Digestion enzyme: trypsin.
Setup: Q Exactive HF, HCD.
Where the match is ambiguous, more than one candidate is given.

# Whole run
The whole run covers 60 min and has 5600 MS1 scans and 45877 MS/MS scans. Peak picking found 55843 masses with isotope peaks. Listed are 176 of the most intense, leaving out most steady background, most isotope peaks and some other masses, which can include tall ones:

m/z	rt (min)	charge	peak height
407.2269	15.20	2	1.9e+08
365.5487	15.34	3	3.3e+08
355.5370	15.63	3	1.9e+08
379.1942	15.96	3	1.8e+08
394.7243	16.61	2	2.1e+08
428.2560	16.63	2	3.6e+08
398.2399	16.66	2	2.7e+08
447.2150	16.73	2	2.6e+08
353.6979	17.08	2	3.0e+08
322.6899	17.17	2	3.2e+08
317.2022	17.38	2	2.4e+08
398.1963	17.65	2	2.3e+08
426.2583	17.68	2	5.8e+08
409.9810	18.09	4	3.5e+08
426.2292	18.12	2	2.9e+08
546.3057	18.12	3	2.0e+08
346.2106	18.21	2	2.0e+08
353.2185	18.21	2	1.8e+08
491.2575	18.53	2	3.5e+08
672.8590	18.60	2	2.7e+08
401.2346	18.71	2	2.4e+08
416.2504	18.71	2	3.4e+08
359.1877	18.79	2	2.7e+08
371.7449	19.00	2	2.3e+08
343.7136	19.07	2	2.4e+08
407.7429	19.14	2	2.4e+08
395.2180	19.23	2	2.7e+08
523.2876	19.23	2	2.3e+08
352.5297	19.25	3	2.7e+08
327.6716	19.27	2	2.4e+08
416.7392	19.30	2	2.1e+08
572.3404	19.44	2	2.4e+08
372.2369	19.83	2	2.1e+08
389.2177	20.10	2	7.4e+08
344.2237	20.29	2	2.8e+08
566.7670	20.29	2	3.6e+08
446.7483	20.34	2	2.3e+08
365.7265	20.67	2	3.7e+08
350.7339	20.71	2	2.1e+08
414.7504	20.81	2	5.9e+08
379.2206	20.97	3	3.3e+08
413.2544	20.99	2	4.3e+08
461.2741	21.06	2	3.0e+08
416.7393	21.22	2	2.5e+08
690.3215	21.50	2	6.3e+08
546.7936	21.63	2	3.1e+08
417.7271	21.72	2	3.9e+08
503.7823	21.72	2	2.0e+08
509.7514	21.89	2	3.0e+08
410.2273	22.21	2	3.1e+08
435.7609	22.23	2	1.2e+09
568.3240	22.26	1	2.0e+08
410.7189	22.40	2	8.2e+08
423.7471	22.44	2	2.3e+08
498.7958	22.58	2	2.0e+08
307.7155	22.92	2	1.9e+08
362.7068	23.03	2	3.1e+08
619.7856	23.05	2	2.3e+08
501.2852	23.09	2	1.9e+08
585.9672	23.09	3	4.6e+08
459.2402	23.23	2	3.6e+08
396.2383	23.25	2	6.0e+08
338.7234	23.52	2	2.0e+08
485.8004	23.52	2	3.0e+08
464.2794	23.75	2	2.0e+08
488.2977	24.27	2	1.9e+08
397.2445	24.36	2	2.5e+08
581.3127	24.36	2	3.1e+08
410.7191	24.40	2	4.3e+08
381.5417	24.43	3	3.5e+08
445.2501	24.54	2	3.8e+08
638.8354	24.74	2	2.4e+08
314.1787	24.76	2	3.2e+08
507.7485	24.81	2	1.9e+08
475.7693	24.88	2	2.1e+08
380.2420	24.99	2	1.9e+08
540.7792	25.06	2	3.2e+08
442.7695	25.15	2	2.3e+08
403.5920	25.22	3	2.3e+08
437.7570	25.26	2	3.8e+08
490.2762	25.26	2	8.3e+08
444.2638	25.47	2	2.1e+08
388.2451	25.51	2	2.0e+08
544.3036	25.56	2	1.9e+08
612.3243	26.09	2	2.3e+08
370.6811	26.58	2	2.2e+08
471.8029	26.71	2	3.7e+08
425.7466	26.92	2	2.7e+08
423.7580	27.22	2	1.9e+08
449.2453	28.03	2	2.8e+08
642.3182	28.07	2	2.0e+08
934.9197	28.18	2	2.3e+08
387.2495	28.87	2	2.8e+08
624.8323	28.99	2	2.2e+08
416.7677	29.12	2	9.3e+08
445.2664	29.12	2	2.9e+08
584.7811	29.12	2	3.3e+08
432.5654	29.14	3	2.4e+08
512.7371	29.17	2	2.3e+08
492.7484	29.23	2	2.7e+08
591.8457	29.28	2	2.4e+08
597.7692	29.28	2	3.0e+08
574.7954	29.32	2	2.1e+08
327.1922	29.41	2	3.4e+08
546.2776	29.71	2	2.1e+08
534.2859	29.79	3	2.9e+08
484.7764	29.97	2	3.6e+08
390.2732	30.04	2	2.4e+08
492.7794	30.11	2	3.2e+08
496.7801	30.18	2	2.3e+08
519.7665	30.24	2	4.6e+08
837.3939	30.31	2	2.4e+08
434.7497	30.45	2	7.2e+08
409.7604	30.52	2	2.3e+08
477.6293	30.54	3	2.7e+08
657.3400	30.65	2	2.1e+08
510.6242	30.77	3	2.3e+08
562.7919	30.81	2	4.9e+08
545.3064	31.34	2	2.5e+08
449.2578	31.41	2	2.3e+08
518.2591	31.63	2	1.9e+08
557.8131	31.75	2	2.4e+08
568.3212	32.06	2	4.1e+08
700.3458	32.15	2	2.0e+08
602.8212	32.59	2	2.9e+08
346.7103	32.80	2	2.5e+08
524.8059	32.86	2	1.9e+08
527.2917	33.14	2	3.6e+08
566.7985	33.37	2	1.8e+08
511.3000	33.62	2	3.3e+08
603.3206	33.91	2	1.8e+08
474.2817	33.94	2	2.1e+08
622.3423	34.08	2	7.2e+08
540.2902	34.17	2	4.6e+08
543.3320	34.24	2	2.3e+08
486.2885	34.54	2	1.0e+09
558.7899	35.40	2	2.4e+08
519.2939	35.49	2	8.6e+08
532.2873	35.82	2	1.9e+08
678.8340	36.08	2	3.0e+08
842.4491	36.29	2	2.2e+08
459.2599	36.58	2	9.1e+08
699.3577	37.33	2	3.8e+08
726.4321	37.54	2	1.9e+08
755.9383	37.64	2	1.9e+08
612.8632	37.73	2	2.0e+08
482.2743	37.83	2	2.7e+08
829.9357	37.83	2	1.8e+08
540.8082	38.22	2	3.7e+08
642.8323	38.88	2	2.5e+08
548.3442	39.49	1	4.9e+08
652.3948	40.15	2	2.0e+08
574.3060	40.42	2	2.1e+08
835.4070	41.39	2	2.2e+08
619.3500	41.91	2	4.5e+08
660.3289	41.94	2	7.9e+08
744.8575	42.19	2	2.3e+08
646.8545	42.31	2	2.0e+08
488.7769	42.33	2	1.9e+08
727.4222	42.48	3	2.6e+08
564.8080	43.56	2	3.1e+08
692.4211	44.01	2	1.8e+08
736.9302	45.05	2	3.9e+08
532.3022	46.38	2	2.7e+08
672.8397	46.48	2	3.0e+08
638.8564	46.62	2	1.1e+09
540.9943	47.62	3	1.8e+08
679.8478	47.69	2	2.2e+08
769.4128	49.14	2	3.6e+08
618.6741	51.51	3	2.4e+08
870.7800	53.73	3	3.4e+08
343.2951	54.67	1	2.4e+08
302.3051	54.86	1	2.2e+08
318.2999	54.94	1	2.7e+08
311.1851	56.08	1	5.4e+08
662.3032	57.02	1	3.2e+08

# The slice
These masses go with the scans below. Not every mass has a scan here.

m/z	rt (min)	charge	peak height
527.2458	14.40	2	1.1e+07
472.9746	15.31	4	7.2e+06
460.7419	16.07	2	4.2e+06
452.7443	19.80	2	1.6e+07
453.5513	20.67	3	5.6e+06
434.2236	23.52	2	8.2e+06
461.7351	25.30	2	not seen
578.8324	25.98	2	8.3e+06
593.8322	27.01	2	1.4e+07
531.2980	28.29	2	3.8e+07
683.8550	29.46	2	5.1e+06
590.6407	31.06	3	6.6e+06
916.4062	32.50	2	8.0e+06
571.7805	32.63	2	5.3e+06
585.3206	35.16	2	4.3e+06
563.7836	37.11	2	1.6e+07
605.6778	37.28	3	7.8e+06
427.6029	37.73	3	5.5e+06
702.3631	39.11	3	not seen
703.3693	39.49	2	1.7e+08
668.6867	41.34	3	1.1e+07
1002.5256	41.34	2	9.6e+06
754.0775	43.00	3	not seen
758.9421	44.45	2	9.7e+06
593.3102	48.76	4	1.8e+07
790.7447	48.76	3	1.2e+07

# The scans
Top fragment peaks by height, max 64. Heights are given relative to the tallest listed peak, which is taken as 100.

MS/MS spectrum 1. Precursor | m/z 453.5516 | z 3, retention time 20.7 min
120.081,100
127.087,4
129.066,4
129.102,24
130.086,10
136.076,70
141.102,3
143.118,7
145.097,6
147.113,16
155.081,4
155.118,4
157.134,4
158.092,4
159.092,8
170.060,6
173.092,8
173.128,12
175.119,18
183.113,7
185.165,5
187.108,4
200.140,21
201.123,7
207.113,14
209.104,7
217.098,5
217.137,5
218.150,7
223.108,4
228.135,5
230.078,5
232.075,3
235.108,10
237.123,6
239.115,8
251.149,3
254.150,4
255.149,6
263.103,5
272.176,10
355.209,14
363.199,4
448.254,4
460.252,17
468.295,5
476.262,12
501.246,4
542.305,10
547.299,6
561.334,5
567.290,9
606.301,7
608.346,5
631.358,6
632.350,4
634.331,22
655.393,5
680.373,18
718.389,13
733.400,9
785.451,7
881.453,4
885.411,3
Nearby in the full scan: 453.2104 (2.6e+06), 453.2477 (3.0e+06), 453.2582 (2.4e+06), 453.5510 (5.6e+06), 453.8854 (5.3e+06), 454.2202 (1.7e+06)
Assignment: FDNTYSYIHAK [0.99]
Identified fragments:
ion	m/z
F immonium	120.081
y1-H2O	129.102
y1-NH3	130.086
Y immonium	136.076
y1	147.113
y2-H2O	200.140
y2-NH3	201.123
int(HA)	209.104
y2	218.150
int(DN)	230.078
a2	235.108
int(IH)	251.149
b2	263.103
y3	355.209
y4	468.295
int(SYIH)	501.246
y5	631.358
y6	718.389
y7	881.453

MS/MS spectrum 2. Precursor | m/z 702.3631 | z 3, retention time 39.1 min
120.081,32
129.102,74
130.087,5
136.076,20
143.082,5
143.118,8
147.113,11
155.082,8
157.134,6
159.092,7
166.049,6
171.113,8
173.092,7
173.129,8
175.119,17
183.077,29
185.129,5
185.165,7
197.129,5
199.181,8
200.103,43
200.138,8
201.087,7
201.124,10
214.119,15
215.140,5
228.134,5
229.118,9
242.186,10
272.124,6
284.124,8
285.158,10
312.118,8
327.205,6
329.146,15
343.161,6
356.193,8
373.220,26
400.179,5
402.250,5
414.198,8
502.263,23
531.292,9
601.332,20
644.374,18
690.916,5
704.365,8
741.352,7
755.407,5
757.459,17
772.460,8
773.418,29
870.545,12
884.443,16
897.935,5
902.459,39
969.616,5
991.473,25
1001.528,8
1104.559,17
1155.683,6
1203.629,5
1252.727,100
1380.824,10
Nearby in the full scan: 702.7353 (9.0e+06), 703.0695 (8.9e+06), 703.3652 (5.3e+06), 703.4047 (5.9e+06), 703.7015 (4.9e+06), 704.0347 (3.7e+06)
Assignment: AKFDELTADLVEATVEPTR [0.99]
Identified fragments:
ion	m/z
F immonium	120.081
y1	175.119
b2	200.138
y3-NH3	356.193
y3	373.220
y4	502.263
y5	601.332
b6	704.365
y7-H2O	755.407
y7	773.418
y8-H2O	884.443
y8	902.459
b9	991.473
y9	1001.528
b10	1104.559
b11	1203.629
Probable co-eluting peptide: AQEAAAALKPGEVLLLENLR, 3+, precursor 702.74. Ions: b2 200.103, b3 329.146, y3 402.250, y4 531.292, y5 644.374, y6 757.459, y7 870.545, y8 969.616, y10 1155.683, y11 1252.727, y12 1380.824

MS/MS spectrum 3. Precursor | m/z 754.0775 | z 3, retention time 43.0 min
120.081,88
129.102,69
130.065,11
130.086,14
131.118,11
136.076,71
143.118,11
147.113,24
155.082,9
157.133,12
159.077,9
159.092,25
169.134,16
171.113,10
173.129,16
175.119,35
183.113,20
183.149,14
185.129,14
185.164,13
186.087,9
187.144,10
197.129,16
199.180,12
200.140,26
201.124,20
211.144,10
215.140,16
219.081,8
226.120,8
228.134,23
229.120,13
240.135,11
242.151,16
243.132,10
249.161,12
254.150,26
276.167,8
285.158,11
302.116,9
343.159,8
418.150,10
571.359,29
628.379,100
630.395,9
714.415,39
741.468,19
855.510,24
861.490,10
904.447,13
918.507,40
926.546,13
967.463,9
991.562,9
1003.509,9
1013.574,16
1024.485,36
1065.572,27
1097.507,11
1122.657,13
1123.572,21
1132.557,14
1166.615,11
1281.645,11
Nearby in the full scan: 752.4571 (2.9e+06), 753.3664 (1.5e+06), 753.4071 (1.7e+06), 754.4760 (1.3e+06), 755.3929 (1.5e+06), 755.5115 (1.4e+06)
Assignment: MSTVEKDLVELSANIGPVVTR as its M+2 isotope [0.99]
Identified fragments:
ion	m/z
y1	175.119
b2	219.081
int(GPV)	254.150
y2	276.167
int(NIG)	285.158
b3-H2O	302.116
y5	571.359
y6	628.379
y7	741.468
y8	855.510
b8	904.447
y9	926.546
b9	1003.509
y10	1013.574
b10	1132.557

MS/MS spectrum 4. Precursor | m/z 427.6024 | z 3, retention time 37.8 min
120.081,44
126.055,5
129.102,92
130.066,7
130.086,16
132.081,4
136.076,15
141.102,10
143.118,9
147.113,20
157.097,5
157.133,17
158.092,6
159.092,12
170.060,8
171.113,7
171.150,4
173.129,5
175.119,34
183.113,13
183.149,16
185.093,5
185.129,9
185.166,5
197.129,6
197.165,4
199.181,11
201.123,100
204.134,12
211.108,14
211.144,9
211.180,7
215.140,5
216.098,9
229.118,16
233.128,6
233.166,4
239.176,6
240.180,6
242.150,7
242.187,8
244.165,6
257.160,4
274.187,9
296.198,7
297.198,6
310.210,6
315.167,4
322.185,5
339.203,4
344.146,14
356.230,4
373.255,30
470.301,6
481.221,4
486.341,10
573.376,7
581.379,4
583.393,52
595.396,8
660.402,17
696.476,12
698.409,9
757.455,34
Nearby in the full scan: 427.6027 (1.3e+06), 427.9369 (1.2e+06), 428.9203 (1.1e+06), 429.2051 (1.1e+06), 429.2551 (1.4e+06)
Assignment: DLDLKIPIVVR [0.99]
Identified fragments:
ion	m/z
y1-NH3	158.092
y1	175.119
a2	201.123
b2-H2O	211.108
b2	229.118
y2-NH3	257.160
y2	274.187
int(PIV)	310.210
b3	344.146
y3-NH3	356.230
y3	373.255
y4	486.341
y5	583.393
y6	696.476
b6	698.409

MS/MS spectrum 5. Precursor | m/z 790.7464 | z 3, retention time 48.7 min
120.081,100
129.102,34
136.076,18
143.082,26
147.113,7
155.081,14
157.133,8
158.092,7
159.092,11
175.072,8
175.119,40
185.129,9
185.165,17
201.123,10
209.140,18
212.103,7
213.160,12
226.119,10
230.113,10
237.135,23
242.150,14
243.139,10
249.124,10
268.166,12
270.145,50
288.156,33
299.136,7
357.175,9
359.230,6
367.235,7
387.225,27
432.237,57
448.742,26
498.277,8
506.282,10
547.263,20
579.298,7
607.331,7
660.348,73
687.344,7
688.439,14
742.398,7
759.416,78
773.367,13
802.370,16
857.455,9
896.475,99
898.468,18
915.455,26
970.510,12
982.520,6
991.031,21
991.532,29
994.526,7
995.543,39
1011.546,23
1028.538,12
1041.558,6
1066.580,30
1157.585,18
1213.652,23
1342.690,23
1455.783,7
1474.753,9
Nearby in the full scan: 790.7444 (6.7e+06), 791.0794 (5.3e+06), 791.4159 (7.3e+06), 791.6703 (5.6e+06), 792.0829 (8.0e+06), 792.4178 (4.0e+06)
Assignment: AASSNKQDLIEFAVHVLDAWR [0.99]
Identified fragments:
ion	m/z
F immonium	120.081
b2	143.082
y1-NH3	158.092
W immonium	159.092
int(SS)	175.072
y1	175.119
int(VL-CO)	185.165
int(VH-CO)	209.140
b3-H2O	212.103
int(VL)	213.160
b3	230.113
int(VH)	237.135
b4-H2O	299.136
int(QDL)	357.175
y3	432.237
y7^2+	448.742
y8^2+	498.277
y4	547.263
b11^2+	579.298
y10^2+	607.331
y5	660.348
b7	687.344
y6	759.416
b8	802.370
y7	896.475
b9	915.455
y8	995.543
b10	1028.538
y9	1066.580
b11	1157.585
y10	1213.652
y11	1342.690
y12	1455.783
b14	1474.753

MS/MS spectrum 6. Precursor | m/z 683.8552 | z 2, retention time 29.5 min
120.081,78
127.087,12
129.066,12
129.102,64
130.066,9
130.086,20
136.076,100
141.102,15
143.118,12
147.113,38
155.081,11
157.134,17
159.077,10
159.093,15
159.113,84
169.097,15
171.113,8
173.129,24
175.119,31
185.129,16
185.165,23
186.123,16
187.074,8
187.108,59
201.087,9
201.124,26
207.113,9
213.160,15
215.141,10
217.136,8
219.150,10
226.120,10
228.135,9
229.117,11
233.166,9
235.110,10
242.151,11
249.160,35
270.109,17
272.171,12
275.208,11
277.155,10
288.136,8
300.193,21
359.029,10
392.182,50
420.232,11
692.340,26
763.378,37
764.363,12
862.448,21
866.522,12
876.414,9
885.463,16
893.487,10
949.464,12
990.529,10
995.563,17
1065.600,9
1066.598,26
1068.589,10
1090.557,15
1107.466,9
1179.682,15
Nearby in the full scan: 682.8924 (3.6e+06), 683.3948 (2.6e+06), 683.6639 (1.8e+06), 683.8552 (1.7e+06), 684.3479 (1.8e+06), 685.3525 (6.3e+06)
Assignment: LYDLVAGSQC(+57.02)LK [0.99]
Identified fragments:
ion	m/z
y1-H2O	129.102
y1-NH3	130.086
Y immonium	136.076
y1	147.113
int(VAG)	228.135
a2	249.160
b2	277.155
b3	392.182
y3	420.232
y6	692.340
y7	763.378
y8	862.448
y10	1090.557

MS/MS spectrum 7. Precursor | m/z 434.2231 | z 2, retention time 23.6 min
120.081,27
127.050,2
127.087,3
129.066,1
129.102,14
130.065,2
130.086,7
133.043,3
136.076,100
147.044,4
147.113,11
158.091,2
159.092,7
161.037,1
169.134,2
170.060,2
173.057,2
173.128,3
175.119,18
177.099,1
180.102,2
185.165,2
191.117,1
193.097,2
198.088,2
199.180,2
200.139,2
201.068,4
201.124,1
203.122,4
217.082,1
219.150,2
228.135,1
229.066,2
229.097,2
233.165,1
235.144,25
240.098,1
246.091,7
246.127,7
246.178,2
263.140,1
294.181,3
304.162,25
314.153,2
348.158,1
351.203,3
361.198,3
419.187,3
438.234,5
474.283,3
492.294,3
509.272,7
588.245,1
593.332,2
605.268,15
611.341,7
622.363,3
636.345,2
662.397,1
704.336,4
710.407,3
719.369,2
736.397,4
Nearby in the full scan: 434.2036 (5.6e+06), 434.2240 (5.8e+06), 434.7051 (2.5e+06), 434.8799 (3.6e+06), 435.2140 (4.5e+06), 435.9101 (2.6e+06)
Assignment: MNIASGFK [0.99]
Identified fragments:
ion	m/z
F immonium	120.081
y1-H2O	129.102
y1-NH3	130.086
y1	147.113
b2-NH3	229.066
b2	246.091
y2	294.181
y3	351.203
y4	438.234
y5	509.272
y7-NH3	719.369
y7	736.397

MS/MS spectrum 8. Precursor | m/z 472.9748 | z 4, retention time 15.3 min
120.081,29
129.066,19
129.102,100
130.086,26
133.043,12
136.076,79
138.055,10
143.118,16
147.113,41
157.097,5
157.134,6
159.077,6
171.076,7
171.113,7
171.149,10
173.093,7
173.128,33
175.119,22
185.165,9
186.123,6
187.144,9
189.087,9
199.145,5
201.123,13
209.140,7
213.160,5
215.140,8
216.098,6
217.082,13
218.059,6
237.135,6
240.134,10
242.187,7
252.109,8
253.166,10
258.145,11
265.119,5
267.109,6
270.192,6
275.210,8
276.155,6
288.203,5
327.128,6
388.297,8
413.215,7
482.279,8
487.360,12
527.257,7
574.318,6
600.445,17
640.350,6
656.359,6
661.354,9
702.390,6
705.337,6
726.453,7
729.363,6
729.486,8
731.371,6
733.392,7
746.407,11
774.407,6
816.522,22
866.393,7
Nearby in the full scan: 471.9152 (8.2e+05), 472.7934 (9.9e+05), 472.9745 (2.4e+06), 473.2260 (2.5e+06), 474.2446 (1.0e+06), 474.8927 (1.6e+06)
Assignment: LRPDC(+57.02)SHYGYLNHEK [0.99]
Identified fragments:
ion	m/z
y1-H2O	129.102
y1-NH3	130.086
C(cam) immonium	133.043
Y immonium	136.076
y1	147.113
b3-H2O^2+	175.119
b2-NH3	253.166
y2-H2O	258.145
b2	270.192
y2	276.155
y3	413.215
y4	527.257
b7	866.393

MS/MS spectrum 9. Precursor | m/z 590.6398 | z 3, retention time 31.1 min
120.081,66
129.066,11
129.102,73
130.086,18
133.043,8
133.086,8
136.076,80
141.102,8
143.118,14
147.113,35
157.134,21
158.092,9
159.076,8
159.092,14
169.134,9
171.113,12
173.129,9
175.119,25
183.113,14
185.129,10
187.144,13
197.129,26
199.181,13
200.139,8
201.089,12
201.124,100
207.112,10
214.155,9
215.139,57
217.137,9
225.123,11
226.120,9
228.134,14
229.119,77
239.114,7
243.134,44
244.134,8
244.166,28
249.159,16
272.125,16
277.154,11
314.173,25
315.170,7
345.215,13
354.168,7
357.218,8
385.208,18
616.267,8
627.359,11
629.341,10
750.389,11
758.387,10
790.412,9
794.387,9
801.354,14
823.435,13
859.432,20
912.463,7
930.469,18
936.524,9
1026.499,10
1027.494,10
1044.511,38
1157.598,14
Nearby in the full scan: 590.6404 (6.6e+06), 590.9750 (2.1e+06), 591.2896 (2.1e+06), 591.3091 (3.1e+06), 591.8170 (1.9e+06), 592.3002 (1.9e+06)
Assignment: VELEAAINATEFHTPK [0.99]
Identified fragments:
ion	m/z
F immonium	120.081
y1-H2O	129.102
y1-NH3	130.086
y1	147.113
a2	201.124
b2	229.119
y2	244.166
int(EAA)	272.125
int(LEA)	314.173
y3	345.215
int(LEAA)	385.208
y5	629.341
y6	758.387
y7	859.432
y8-H2O	912.463
y8	930.469
y9-H2O	1026.499
y9-NH3	1027.494
y9	1044.511
y10	1157.598

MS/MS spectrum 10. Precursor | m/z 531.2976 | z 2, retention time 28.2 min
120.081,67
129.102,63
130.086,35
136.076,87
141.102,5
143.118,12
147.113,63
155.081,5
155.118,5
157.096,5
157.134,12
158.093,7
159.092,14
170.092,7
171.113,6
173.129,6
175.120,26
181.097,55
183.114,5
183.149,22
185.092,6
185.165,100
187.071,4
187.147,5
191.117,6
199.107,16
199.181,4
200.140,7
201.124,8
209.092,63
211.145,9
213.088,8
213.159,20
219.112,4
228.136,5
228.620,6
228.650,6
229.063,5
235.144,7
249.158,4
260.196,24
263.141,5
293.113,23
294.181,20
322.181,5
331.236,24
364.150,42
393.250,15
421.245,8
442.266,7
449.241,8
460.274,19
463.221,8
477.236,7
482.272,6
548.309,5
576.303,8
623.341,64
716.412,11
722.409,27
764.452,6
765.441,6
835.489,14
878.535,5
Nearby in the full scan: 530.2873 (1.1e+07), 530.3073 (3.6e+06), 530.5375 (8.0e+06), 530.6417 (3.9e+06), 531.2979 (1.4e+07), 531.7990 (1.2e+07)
Assignment: EPLVYEAIK [0.99]
Identified fragments:
ion	m/z
y1-H2O	129.102
y1-NH3	130.086
Y immonium	136.076
y1	147.113
a2	199.107
b2-H2O	209.092
y2	260.196
b3-H2O	322.181
y3	331.236
int(YEA)	364.150
b4-H2O	421.245
y4-H2O	442.266
y4	460.274
int(VYEA)	463.221
int(YEAI)	477.236
y5	623.341
y6	722.409
y7	835.489

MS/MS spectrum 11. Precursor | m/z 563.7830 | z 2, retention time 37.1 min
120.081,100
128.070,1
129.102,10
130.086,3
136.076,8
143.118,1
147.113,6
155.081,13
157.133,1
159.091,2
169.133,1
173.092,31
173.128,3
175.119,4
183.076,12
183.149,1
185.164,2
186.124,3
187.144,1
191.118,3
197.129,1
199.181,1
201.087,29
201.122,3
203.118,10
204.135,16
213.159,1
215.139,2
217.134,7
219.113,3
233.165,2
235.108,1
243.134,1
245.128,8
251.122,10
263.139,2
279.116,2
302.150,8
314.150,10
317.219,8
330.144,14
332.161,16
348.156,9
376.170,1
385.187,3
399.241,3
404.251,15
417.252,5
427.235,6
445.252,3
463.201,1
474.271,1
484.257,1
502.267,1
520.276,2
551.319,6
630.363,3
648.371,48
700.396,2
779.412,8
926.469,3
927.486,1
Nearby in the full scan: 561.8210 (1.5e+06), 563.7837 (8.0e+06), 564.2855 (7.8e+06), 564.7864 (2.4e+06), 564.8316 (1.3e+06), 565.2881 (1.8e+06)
Assignment: EAFMPFSIGK [0.99]
Identified fragments:
ion	m/z
F immonium	120.081
y1-H2O	129.102
y1-NH3	130.086
y1	147.113
a2	173.092
int(SI-CO)	173.128
b2-H2O	183.076
y2-H2O	186.124
int(AF-CO)	191.118
b2	201.087
int(SI)	201.122
y2	204.135
int(PF-CO)	217.134
int(AF)	219.113
int(FS)	235.108
int(PF)	245.128
int(FM-CO)	251.122
int(FM)	279.116
int(PFS-H2O)	314.150
y3	317.219
b3-H2O	330.144
int(PFS)	332.161
b3	348.156
int(FMP)	376.170
y4	404.251
int(MPFS)	463.201
int(PFSIG)	502.267
y5	551.319
y6-H2O	630.363
y6	648.371
y7	779.412

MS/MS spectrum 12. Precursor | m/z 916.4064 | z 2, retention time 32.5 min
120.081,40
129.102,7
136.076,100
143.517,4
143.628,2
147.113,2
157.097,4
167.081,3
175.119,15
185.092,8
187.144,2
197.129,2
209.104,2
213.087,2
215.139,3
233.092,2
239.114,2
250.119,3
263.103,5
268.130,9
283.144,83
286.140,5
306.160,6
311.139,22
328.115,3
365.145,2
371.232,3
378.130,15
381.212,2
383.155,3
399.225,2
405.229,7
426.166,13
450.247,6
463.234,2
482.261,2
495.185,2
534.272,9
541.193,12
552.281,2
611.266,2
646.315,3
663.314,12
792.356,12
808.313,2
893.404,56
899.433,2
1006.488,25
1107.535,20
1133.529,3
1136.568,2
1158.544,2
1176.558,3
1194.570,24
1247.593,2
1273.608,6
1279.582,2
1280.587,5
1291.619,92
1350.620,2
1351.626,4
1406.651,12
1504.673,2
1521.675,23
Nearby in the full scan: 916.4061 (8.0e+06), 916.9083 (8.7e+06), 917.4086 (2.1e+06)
Assignment: YFDDPSTITEEEVMR [0.99]
Identified fragments:
ion	m/z
F immonium	120.081
Y immonium	136.076
int(PS-CO)	157.097
int(PS-H2O)	167.081
y1	175.119
int(PS)	185.092
int(TI-CO)	187.144
int(TI-H2O)	197.129
int(DP)	213.087
int(TI)	215.139
int(FD)	263.103
int(PST-H2O)	268.130
a2	283.144
int(PST)	286.140
y2	306.160
b2	311.139
int(DDP)	328.115
int(FDD)	378.130
int(PSTI)	399.225
y3	405.229
b3	426.166
y4	534.272
b4	541.193
y11^2+	646.315
y5	663.314
y6	792.356
b7-H2O	808.313
y7	893.404
y8	1006.488
y9	1107.535
y10-H2O	1176.558
y10	1194.570
y11-H2O	1273.608
y11	1291.619
y12	1406.651
y13	1521.675

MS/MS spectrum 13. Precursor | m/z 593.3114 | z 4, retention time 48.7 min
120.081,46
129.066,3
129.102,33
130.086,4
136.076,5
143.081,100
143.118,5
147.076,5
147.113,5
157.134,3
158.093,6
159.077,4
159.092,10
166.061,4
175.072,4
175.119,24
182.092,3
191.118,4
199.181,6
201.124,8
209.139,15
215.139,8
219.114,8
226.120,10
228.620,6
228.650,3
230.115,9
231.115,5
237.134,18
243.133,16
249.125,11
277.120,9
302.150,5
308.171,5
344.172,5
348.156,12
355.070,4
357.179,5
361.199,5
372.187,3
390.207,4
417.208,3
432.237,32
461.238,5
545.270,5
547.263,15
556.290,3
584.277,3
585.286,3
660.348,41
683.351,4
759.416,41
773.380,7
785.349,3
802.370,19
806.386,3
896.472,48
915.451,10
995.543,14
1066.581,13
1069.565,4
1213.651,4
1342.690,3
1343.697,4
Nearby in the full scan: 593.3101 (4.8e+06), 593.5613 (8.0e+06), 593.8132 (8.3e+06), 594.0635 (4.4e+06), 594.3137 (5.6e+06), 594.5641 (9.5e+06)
Same neutral mass as scan 5, in a different charge state and at about the same time. Shared peaks include that scan's y4, y5, y6, y7, y8, y9, y10 and y11.
Assignment: AASSNKQDLIEFAVHVLDAWR [0.99]
Identified fragments:
ion	m/z
F immonium	120.081
b2	143.081
int(SS-CO)	147.076
y1-NH3	158.093
int(AS)	159.077
W immonium	159.092
int(SS)	175.072
y1	175.119
int(FA-CO)	191.118
int(VH-CO)	209.139
int(IE-CO)	215.139
int(FA)	219.114
b3	230.115
int(VH)	237.134
int(IE)	243.133
int(EF-CO)	249.125
int(EF)	277.120
int(AVH)	308.171
b7^2+	344.172
int(EFA)	348.156
int(QDL)	357.179
y2	361.199
int(KQD)	372.187
int(SSNK)	417.208
y3	432.237
int(IEFA)	461.238
y4	547.263
y5	660.348
y6	759.416
b8-NH3	785.349
b8	802.370
y7	896.472
b9	915.451
y8	995.543
y9	1066.581
y10	1213.651
y11	1342.690
y11 iso1	1343.697

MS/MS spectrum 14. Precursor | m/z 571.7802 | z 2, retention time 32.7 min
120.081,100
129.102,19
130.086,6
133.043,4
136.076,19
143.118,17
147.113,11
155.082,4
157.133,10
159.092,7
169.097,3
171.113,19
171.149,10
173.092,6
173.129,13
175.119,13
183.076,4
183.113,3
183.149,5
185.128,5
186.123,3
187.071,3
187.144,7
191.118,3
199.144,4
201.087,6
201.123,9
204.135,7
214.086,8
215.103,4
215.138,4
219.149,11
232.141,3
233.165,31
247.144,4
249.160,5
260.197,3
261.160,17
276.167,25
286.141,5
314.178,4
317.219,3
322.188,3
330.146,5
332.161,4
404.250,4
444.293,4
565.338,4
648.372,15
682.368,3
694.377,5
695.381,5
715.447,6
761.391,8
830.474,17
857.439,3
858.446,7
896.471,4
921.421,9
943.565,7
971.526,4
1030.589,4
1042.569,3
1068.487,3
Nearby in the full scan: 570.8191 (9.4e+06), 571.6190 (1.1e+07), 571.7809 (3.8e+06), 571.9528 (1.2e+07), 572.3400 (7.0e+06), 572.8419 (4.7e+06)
Against scan 11, this peptide measures about 15.99 Da heavier. Recurring here: scan 11's b2, y1, y2, y3, y4 and y6.
Assignment: EAFM(+15.99)PFSIGK [0.99]
Identified fragments:
ion	m/z
F immonium	120.081
y1-H2O	129.102
y1-NH3	130.086
y1	147.113
a2	173.092
b2-H2O	183.076
y2-H2O	186.123
b2	201.087
y2	204.135
y5^2+	276.167
y3	317.219
b3-H2O	330.146
int(PFS)	332.161
y4	404.250
y6	648.372
b8-H2O	921.421

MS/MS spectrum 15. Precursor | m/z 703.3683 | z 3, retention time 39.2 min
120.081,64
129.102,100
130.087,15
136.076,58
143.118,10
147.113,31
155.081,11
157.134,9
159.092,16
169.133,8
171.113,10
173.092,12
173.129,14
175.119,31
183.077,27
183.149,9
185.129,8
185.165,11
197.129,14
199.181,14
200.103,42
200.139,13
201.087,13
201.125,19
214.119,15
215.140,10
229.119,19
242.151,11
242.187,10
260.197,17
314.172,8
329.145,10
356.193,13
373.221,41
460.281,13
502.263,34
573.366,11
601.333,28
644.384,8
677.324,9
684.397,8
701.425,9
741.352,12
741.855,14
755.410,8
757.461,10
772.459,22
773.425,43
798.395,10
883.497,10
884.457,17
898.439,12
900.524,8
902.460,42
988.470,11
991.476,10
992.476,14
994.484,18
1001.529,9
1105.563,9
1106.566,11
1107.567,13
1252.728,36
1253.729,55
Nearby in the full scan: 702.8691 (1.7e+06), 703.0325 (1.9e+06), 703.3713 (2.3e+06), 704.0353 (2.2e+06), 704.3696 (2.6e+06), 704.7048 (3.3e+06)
Assignment: AKFDELTADLVEATVEPTR as its M+3 isotope [0.99]
Identified fragments:
ion	m/z
F immonium	120.081
y1	175.119
b2	200.139
y3-NH3	356.193
y3	373.221
y4	502.263
y5	601.333
y7-H2O	755.410
y8-H2O	884.457
y8	902.460
b9	991.476
b9 iso1	992.476
y9	1001.529

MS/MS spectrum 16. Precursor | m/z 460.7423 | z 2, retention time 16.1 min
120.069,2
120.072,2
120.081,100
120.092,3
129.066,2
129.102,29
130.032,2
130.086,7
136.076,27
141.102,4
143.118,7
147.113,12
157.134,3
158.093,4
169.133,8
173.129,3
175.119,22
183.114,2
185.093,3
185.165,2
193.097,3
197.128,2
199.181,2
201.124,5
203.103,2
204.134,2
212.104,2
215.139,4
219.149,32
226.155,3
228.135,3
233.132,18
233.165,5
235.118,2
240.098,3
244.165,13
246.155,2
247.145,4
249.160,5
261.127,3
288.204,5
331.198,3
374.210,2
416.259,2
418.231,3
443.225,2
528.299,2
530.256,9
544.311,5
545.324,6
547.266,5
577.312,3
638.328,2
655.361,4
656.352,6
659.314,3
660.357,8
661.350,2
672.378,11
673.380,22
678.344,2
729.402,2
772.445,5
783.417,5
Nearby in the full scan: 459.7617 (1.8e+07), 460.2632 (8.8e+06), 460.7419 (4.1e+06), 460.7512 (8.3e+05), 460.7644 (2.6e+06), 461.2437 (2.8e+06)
Assignment: M(+15.99)LLESSPK [0.99]
Identified fragments:
ion	m/z
y1-H2O	129.102
y1-NH3	130.086
y1	147.113
b2-CH4SO	197.128
y2-H2O	226.155
a2	233.132
y2	244.165
b2	261.127
y3	331.198
b3	374.210
y4	418.231
y5	547.266
b6-H2O	659.314
y6	660.357

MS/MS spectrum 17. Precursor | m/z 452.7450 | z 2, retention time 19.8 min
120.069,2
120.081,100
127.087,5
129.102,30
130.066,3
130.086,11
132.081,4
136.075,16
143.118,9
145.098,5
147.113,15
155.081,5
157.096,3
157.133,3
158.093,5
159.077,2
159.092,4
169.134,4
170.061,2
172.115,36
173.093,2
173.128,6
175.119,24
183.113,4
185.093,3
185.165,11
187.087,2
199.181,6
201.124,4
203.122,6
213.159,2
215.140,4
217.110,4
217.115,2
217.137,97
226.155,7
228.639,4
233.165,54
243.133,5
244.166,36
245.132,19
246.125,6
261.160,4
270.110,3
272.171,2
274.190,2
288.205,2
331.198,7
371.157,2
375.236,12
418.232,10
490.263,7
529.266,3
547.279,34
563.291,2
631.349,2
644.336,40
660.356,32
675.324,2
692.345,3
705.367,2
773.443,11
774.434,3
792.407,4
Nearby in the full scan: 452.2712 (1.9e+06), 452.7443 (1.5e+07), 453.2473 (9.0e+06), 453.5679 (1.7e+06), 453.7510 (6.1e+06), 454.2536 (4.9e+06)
Compared with scan 16, this peptide measures about 15.99 Da lighter. The peaks in common include that scan's y1, y2, y3, y4, y5 and y6. Shifted by that mass: that scan's b2 to 245.132.
Assignment: MLLESSPK [0.99]
Identified fragments:
ion	m/z
y1-H2O	129.102
y1-NH3	130.086
y1	147.113
a2	217.137
y2-H2O	226.155
y2	244.166
b2	245.132
y3	331.198
y4	418.232
y5-H2O	529.266
y5	547.279
y6	660.356
y7	773.443

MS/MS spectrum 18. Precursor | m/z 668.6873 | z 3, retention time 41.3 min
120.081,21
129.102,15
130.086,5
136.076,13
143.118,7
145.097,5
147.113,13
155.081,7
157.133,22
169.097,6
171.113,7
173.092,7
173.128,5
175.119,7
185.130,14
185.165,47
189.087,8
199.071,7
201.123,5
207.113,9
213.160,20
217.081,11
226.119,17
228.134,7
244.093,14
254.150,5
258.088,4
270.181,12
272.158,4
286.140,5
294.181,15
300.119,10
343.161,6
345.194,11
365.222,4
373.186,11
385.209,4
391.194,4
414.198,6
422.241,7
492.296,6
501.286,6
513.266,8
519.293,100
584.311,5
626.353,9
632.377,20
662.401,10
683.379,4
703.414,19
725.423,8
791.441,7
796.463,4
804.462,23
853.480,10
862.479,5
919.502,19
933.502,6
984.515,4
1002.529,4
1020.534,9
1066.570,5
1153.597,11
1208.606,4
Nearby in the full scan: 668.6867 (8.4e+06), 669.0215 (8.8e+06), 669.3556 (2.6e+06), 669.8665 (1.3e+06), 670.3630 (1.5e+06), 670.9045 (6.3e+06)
Assignment: IVGLDQVAGMSETALPGAFK [0.99]
Identified fragments:
ion	m/z
F immonium	120.081
y1-H2O	129.102
y1-NH3	130.086
int(GL-CO)	143.118
int(TA-CO)	145.097
y1	147.113
int(PG)	155.081
int(AL-CO)	157.133
int(GL)	171.113
int(TA)	173.092
int(AL)	185.130
a2	185.165
int(SE-CO)	189.087
int(SE-H2O)	199.071
b2	213.160
int(SE)	217.081
int(PGA)	226.119
int(QV)	228.134
int(DQ)	244.093
b3	270.181
int(GLD)	286.140
y2	294.181
int(DQV)	343.161
y3	365.222
int(PGAF)	373.186
int(VGLD)	385.209
int(GLDQ)	414.198
y4	422.241
y5	519.293
b6	626.353
y6	632.377
y7	703.414
b7	725.423
b8	796.463
y8	804.462
b9	853.480
y9	933.502
b10	984.515
y10-H2O	1002.529
y10	1020.534
y12	1208.606

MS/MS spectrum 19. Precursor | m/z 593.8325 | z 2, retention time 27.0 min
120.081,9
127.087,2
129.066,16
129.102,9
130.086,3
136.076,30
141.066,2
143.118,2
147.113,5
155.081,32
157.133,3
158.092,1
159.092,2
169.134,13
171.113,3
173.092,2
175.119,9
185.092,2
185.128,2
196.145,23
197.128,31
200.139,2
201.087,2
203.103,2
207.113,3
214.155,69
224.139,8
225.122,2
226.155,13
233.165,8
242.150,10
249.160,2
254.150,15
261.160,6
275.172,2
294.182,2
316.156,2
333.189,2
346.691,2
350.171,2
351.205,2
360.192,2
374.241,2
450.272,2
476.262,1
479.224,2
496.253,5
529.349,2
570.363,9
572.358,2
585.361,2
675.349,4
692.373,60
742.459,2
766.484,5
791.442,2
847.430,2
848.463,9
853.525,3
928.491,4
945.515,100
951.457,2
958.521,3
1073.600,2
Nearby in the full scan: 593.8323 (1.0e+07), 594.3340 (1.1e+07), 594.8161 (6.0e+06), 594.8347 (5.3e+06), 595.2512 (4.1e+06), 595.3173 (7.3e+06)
Assignment: QIPGVPVYGTR [0.99]
Identified fragments:
ion	m/z
int(PG-CO)	127.087
Y immonium	136.076
int(PG)	155.081
y1-NH3	158.092
int(VP-CO)	169.134
y1	175.119
int(VP)	197.128
a2	214.155
b2-H2O	224.139
b2-NH3	225.122
b2	242.150
int(PGV)	254.150
y3	333.189
y6^2+	346.691
int(PGVP)	351.205
int(PVY)	360.192
int(PGVPV)	450.272
y4-NH3	479.224
y4	496.253
y6-NH3	675.349
y6	692.373
y7	791.442
y8	848.463
y9-NH3	928.491
y9	945.515
Probable co-eluting peptide: IGYSPVPVVGAK, 2+, precursor 593.85. Ions: y1 147.113, b2 171.113, y3 275.172, y4 374.241, y6 570.363, y8 766.484, y11 1073.600

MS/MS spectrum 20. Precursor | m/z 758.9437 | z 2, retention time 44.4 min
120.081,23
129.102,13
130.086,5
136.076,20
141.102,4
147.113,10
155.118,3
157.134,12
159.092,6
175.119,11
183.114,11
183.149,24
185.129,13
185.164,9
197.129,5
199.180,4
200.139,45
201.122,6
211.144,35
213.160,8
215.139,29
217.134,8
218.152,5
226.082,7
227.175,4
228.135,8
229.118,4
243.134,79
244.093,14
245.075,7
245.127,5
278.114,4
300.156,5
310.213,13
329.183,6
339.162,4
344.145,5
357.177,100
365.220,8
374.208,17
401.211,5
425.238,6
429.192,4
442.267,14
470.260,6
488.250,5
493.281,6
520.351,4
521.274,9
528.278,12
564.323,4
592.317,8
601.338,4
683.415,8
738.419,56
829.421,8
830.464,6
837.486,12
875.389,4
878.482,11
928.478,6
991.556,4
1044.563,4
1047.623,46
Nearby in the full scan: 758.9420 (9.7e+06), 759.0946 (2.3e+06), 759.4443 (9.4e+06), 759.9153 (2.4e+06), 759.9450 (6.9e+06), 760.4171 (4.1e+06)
Assignment: LENIPIVPLYFAK [0.99]
Identified fragments:
ion	m/z
F immonium	120.081
y1-H2O	129.102
y1-NH3	130.086
Y immonium	136.076
y1	147.113
int(IP-CO)	183.149
int(IV-CO)	185.164
int(VP)	197.129
y2-H2O	200.139
y2-NH3	201.122
int(IP)	211.144
int(IV)	213.160
a2	215.139
y2	218.152
int(EN-H2O)	226.082
int(NI)	228.135
b2	243.134
int(EN)	244.093
int(PIV)	310.213
a3	329.183
b3	357.177
y3	365.220
int(PLY)	374.208
a4	442.267
b4	470.260
int(PIVPL)	520.351
int(PLYF)	521.274
y4	528.278
int(PLYFA)	592.317
int(PIVPLY)	683.415
y6	738.419
y7	837.486
y9	1047.623

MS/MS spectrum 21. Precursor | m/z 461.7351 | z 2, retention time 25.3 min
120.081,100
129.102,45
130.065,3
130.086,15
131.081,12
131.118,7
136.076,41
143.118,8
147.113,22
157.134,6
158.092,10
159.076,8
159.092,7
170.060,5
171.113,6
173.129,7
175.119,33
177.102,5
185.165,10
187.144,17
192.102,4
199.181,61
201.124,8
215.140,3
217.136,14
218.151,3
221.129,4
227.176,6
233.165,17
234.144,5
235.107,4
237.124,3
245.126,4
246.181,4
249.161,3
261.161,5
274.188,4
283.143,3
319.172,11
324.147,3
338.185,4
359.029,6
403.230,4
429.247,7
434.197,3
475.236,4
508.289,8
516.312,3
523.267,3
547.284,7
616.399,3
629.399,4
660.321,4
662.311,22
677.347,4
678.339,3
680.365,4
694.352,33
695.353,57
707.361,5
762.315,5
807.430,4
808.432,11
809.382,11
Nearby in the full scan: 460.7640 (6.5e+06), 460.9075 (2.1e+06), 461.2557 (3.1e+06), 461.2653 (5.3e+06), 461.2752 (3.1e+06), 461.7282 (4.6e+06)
Assignment: IFDIDSGR [0.65] or LFDIDSGR [0.30]
Identified fragments, taking the likeliest candidate:
ion	m/z
F immonium	120.081
y1-NH3	158.092
y1	175.119
a2	233.165
b2	261.161
y3	319.172
y4	434.197
y5	547.284
y6	662.311
y7	809.382

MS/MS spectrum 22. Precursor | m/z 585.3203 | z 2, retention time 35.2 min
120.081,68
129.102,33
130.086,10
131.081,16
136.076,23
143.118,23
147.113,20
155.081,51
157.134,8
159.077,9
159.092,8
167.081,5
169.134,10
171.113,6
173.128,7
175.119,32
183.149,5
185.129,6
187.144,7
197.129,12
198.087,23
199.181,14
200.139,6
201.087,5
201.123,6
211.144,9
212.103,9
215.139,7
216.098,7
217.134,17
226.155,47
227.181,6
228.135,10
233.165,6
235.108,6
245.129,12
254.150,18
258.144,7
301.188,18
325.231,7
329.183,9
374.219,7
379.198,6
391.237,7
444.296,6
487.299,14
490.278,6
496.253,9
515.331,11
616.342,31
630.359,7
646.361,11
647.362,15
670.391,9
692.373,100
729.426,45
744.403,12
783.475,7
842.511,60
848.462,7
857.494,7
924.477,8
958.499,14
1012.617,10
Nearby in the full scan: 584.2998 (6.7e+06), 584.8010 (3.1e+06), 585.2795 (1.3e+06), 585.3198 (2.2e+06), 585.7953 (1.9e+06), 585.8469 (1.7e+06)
Against scan 19, this peptide measures about 17.02 Da lighter. The peaks in common include that scan's y1, y4, y6 and y8.
Assignment: (-17.03)-QIPGVPVYGTR [0.98]
Identified fragments:
ion	m/z
Y immonium	136.076
y1	175.119
a2	197.129
b4	379.198
y4	496.253
y6	692.373
y8	848.462
Probable co-eluting peptide: ASGILLELAQR, 2+, precursor 585.85. Ions: b2 159.077, b3 216.098, b4 329.183, y4 487.299, y5 616.342, y6 729.426, y7 842.511, y9 1012.617

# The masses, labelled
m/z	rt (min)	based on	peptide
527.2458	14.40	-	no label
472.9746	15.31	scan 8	LRPDC(+57.02)SHYGYLNHEK
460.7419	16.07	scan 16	M(+15.99)LLESSPK
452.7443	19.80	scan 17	MLLESSPK
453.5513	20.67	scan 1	FDNTYSYIHAK
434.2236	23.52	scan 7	MNIASGFK
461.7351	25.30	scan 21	IFDIDSGR (I or L uncertain)
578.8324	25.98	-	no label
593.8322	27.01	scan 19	QIPGVPVYGTR
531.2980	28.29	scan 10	EPLVYEAIK
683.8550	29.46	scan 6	LYDLVAGSQC(+57.02)LK
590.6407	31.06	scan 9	VELEAAINATEFHTPK
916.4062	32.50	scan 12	YFDDPSTITEEEVMR
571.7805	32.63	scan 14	EAFM(+15.99)PFSIGK
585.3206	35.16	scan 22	(-17.03)-QIPGVPVYGTR
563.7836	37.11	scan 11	EAFMPFSIGK
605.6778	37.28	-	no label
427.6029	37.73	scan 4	DLDLKIPIVVR
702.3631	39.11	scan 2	AKFDELTADLVEATVEPTR
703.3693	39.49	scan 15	AKFDELTADLVEATVEPTR as its M+3 isotope
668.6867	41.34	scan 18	IVGLDQVAGMSETALPGAFK
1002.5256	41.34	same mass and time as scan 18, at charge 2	IVGLDQVAGMSETALPGAFK
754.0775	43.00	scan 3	MSTVEKDLVELSANIGPVVTR as its M+2 isotope
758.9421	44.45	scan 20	LENIPIVPLYFAK
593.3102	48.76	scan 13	AASSNKQDLIEFAVHVLDAWR
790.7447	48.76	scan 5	AASSNKQDLIEFAVHVLDAWR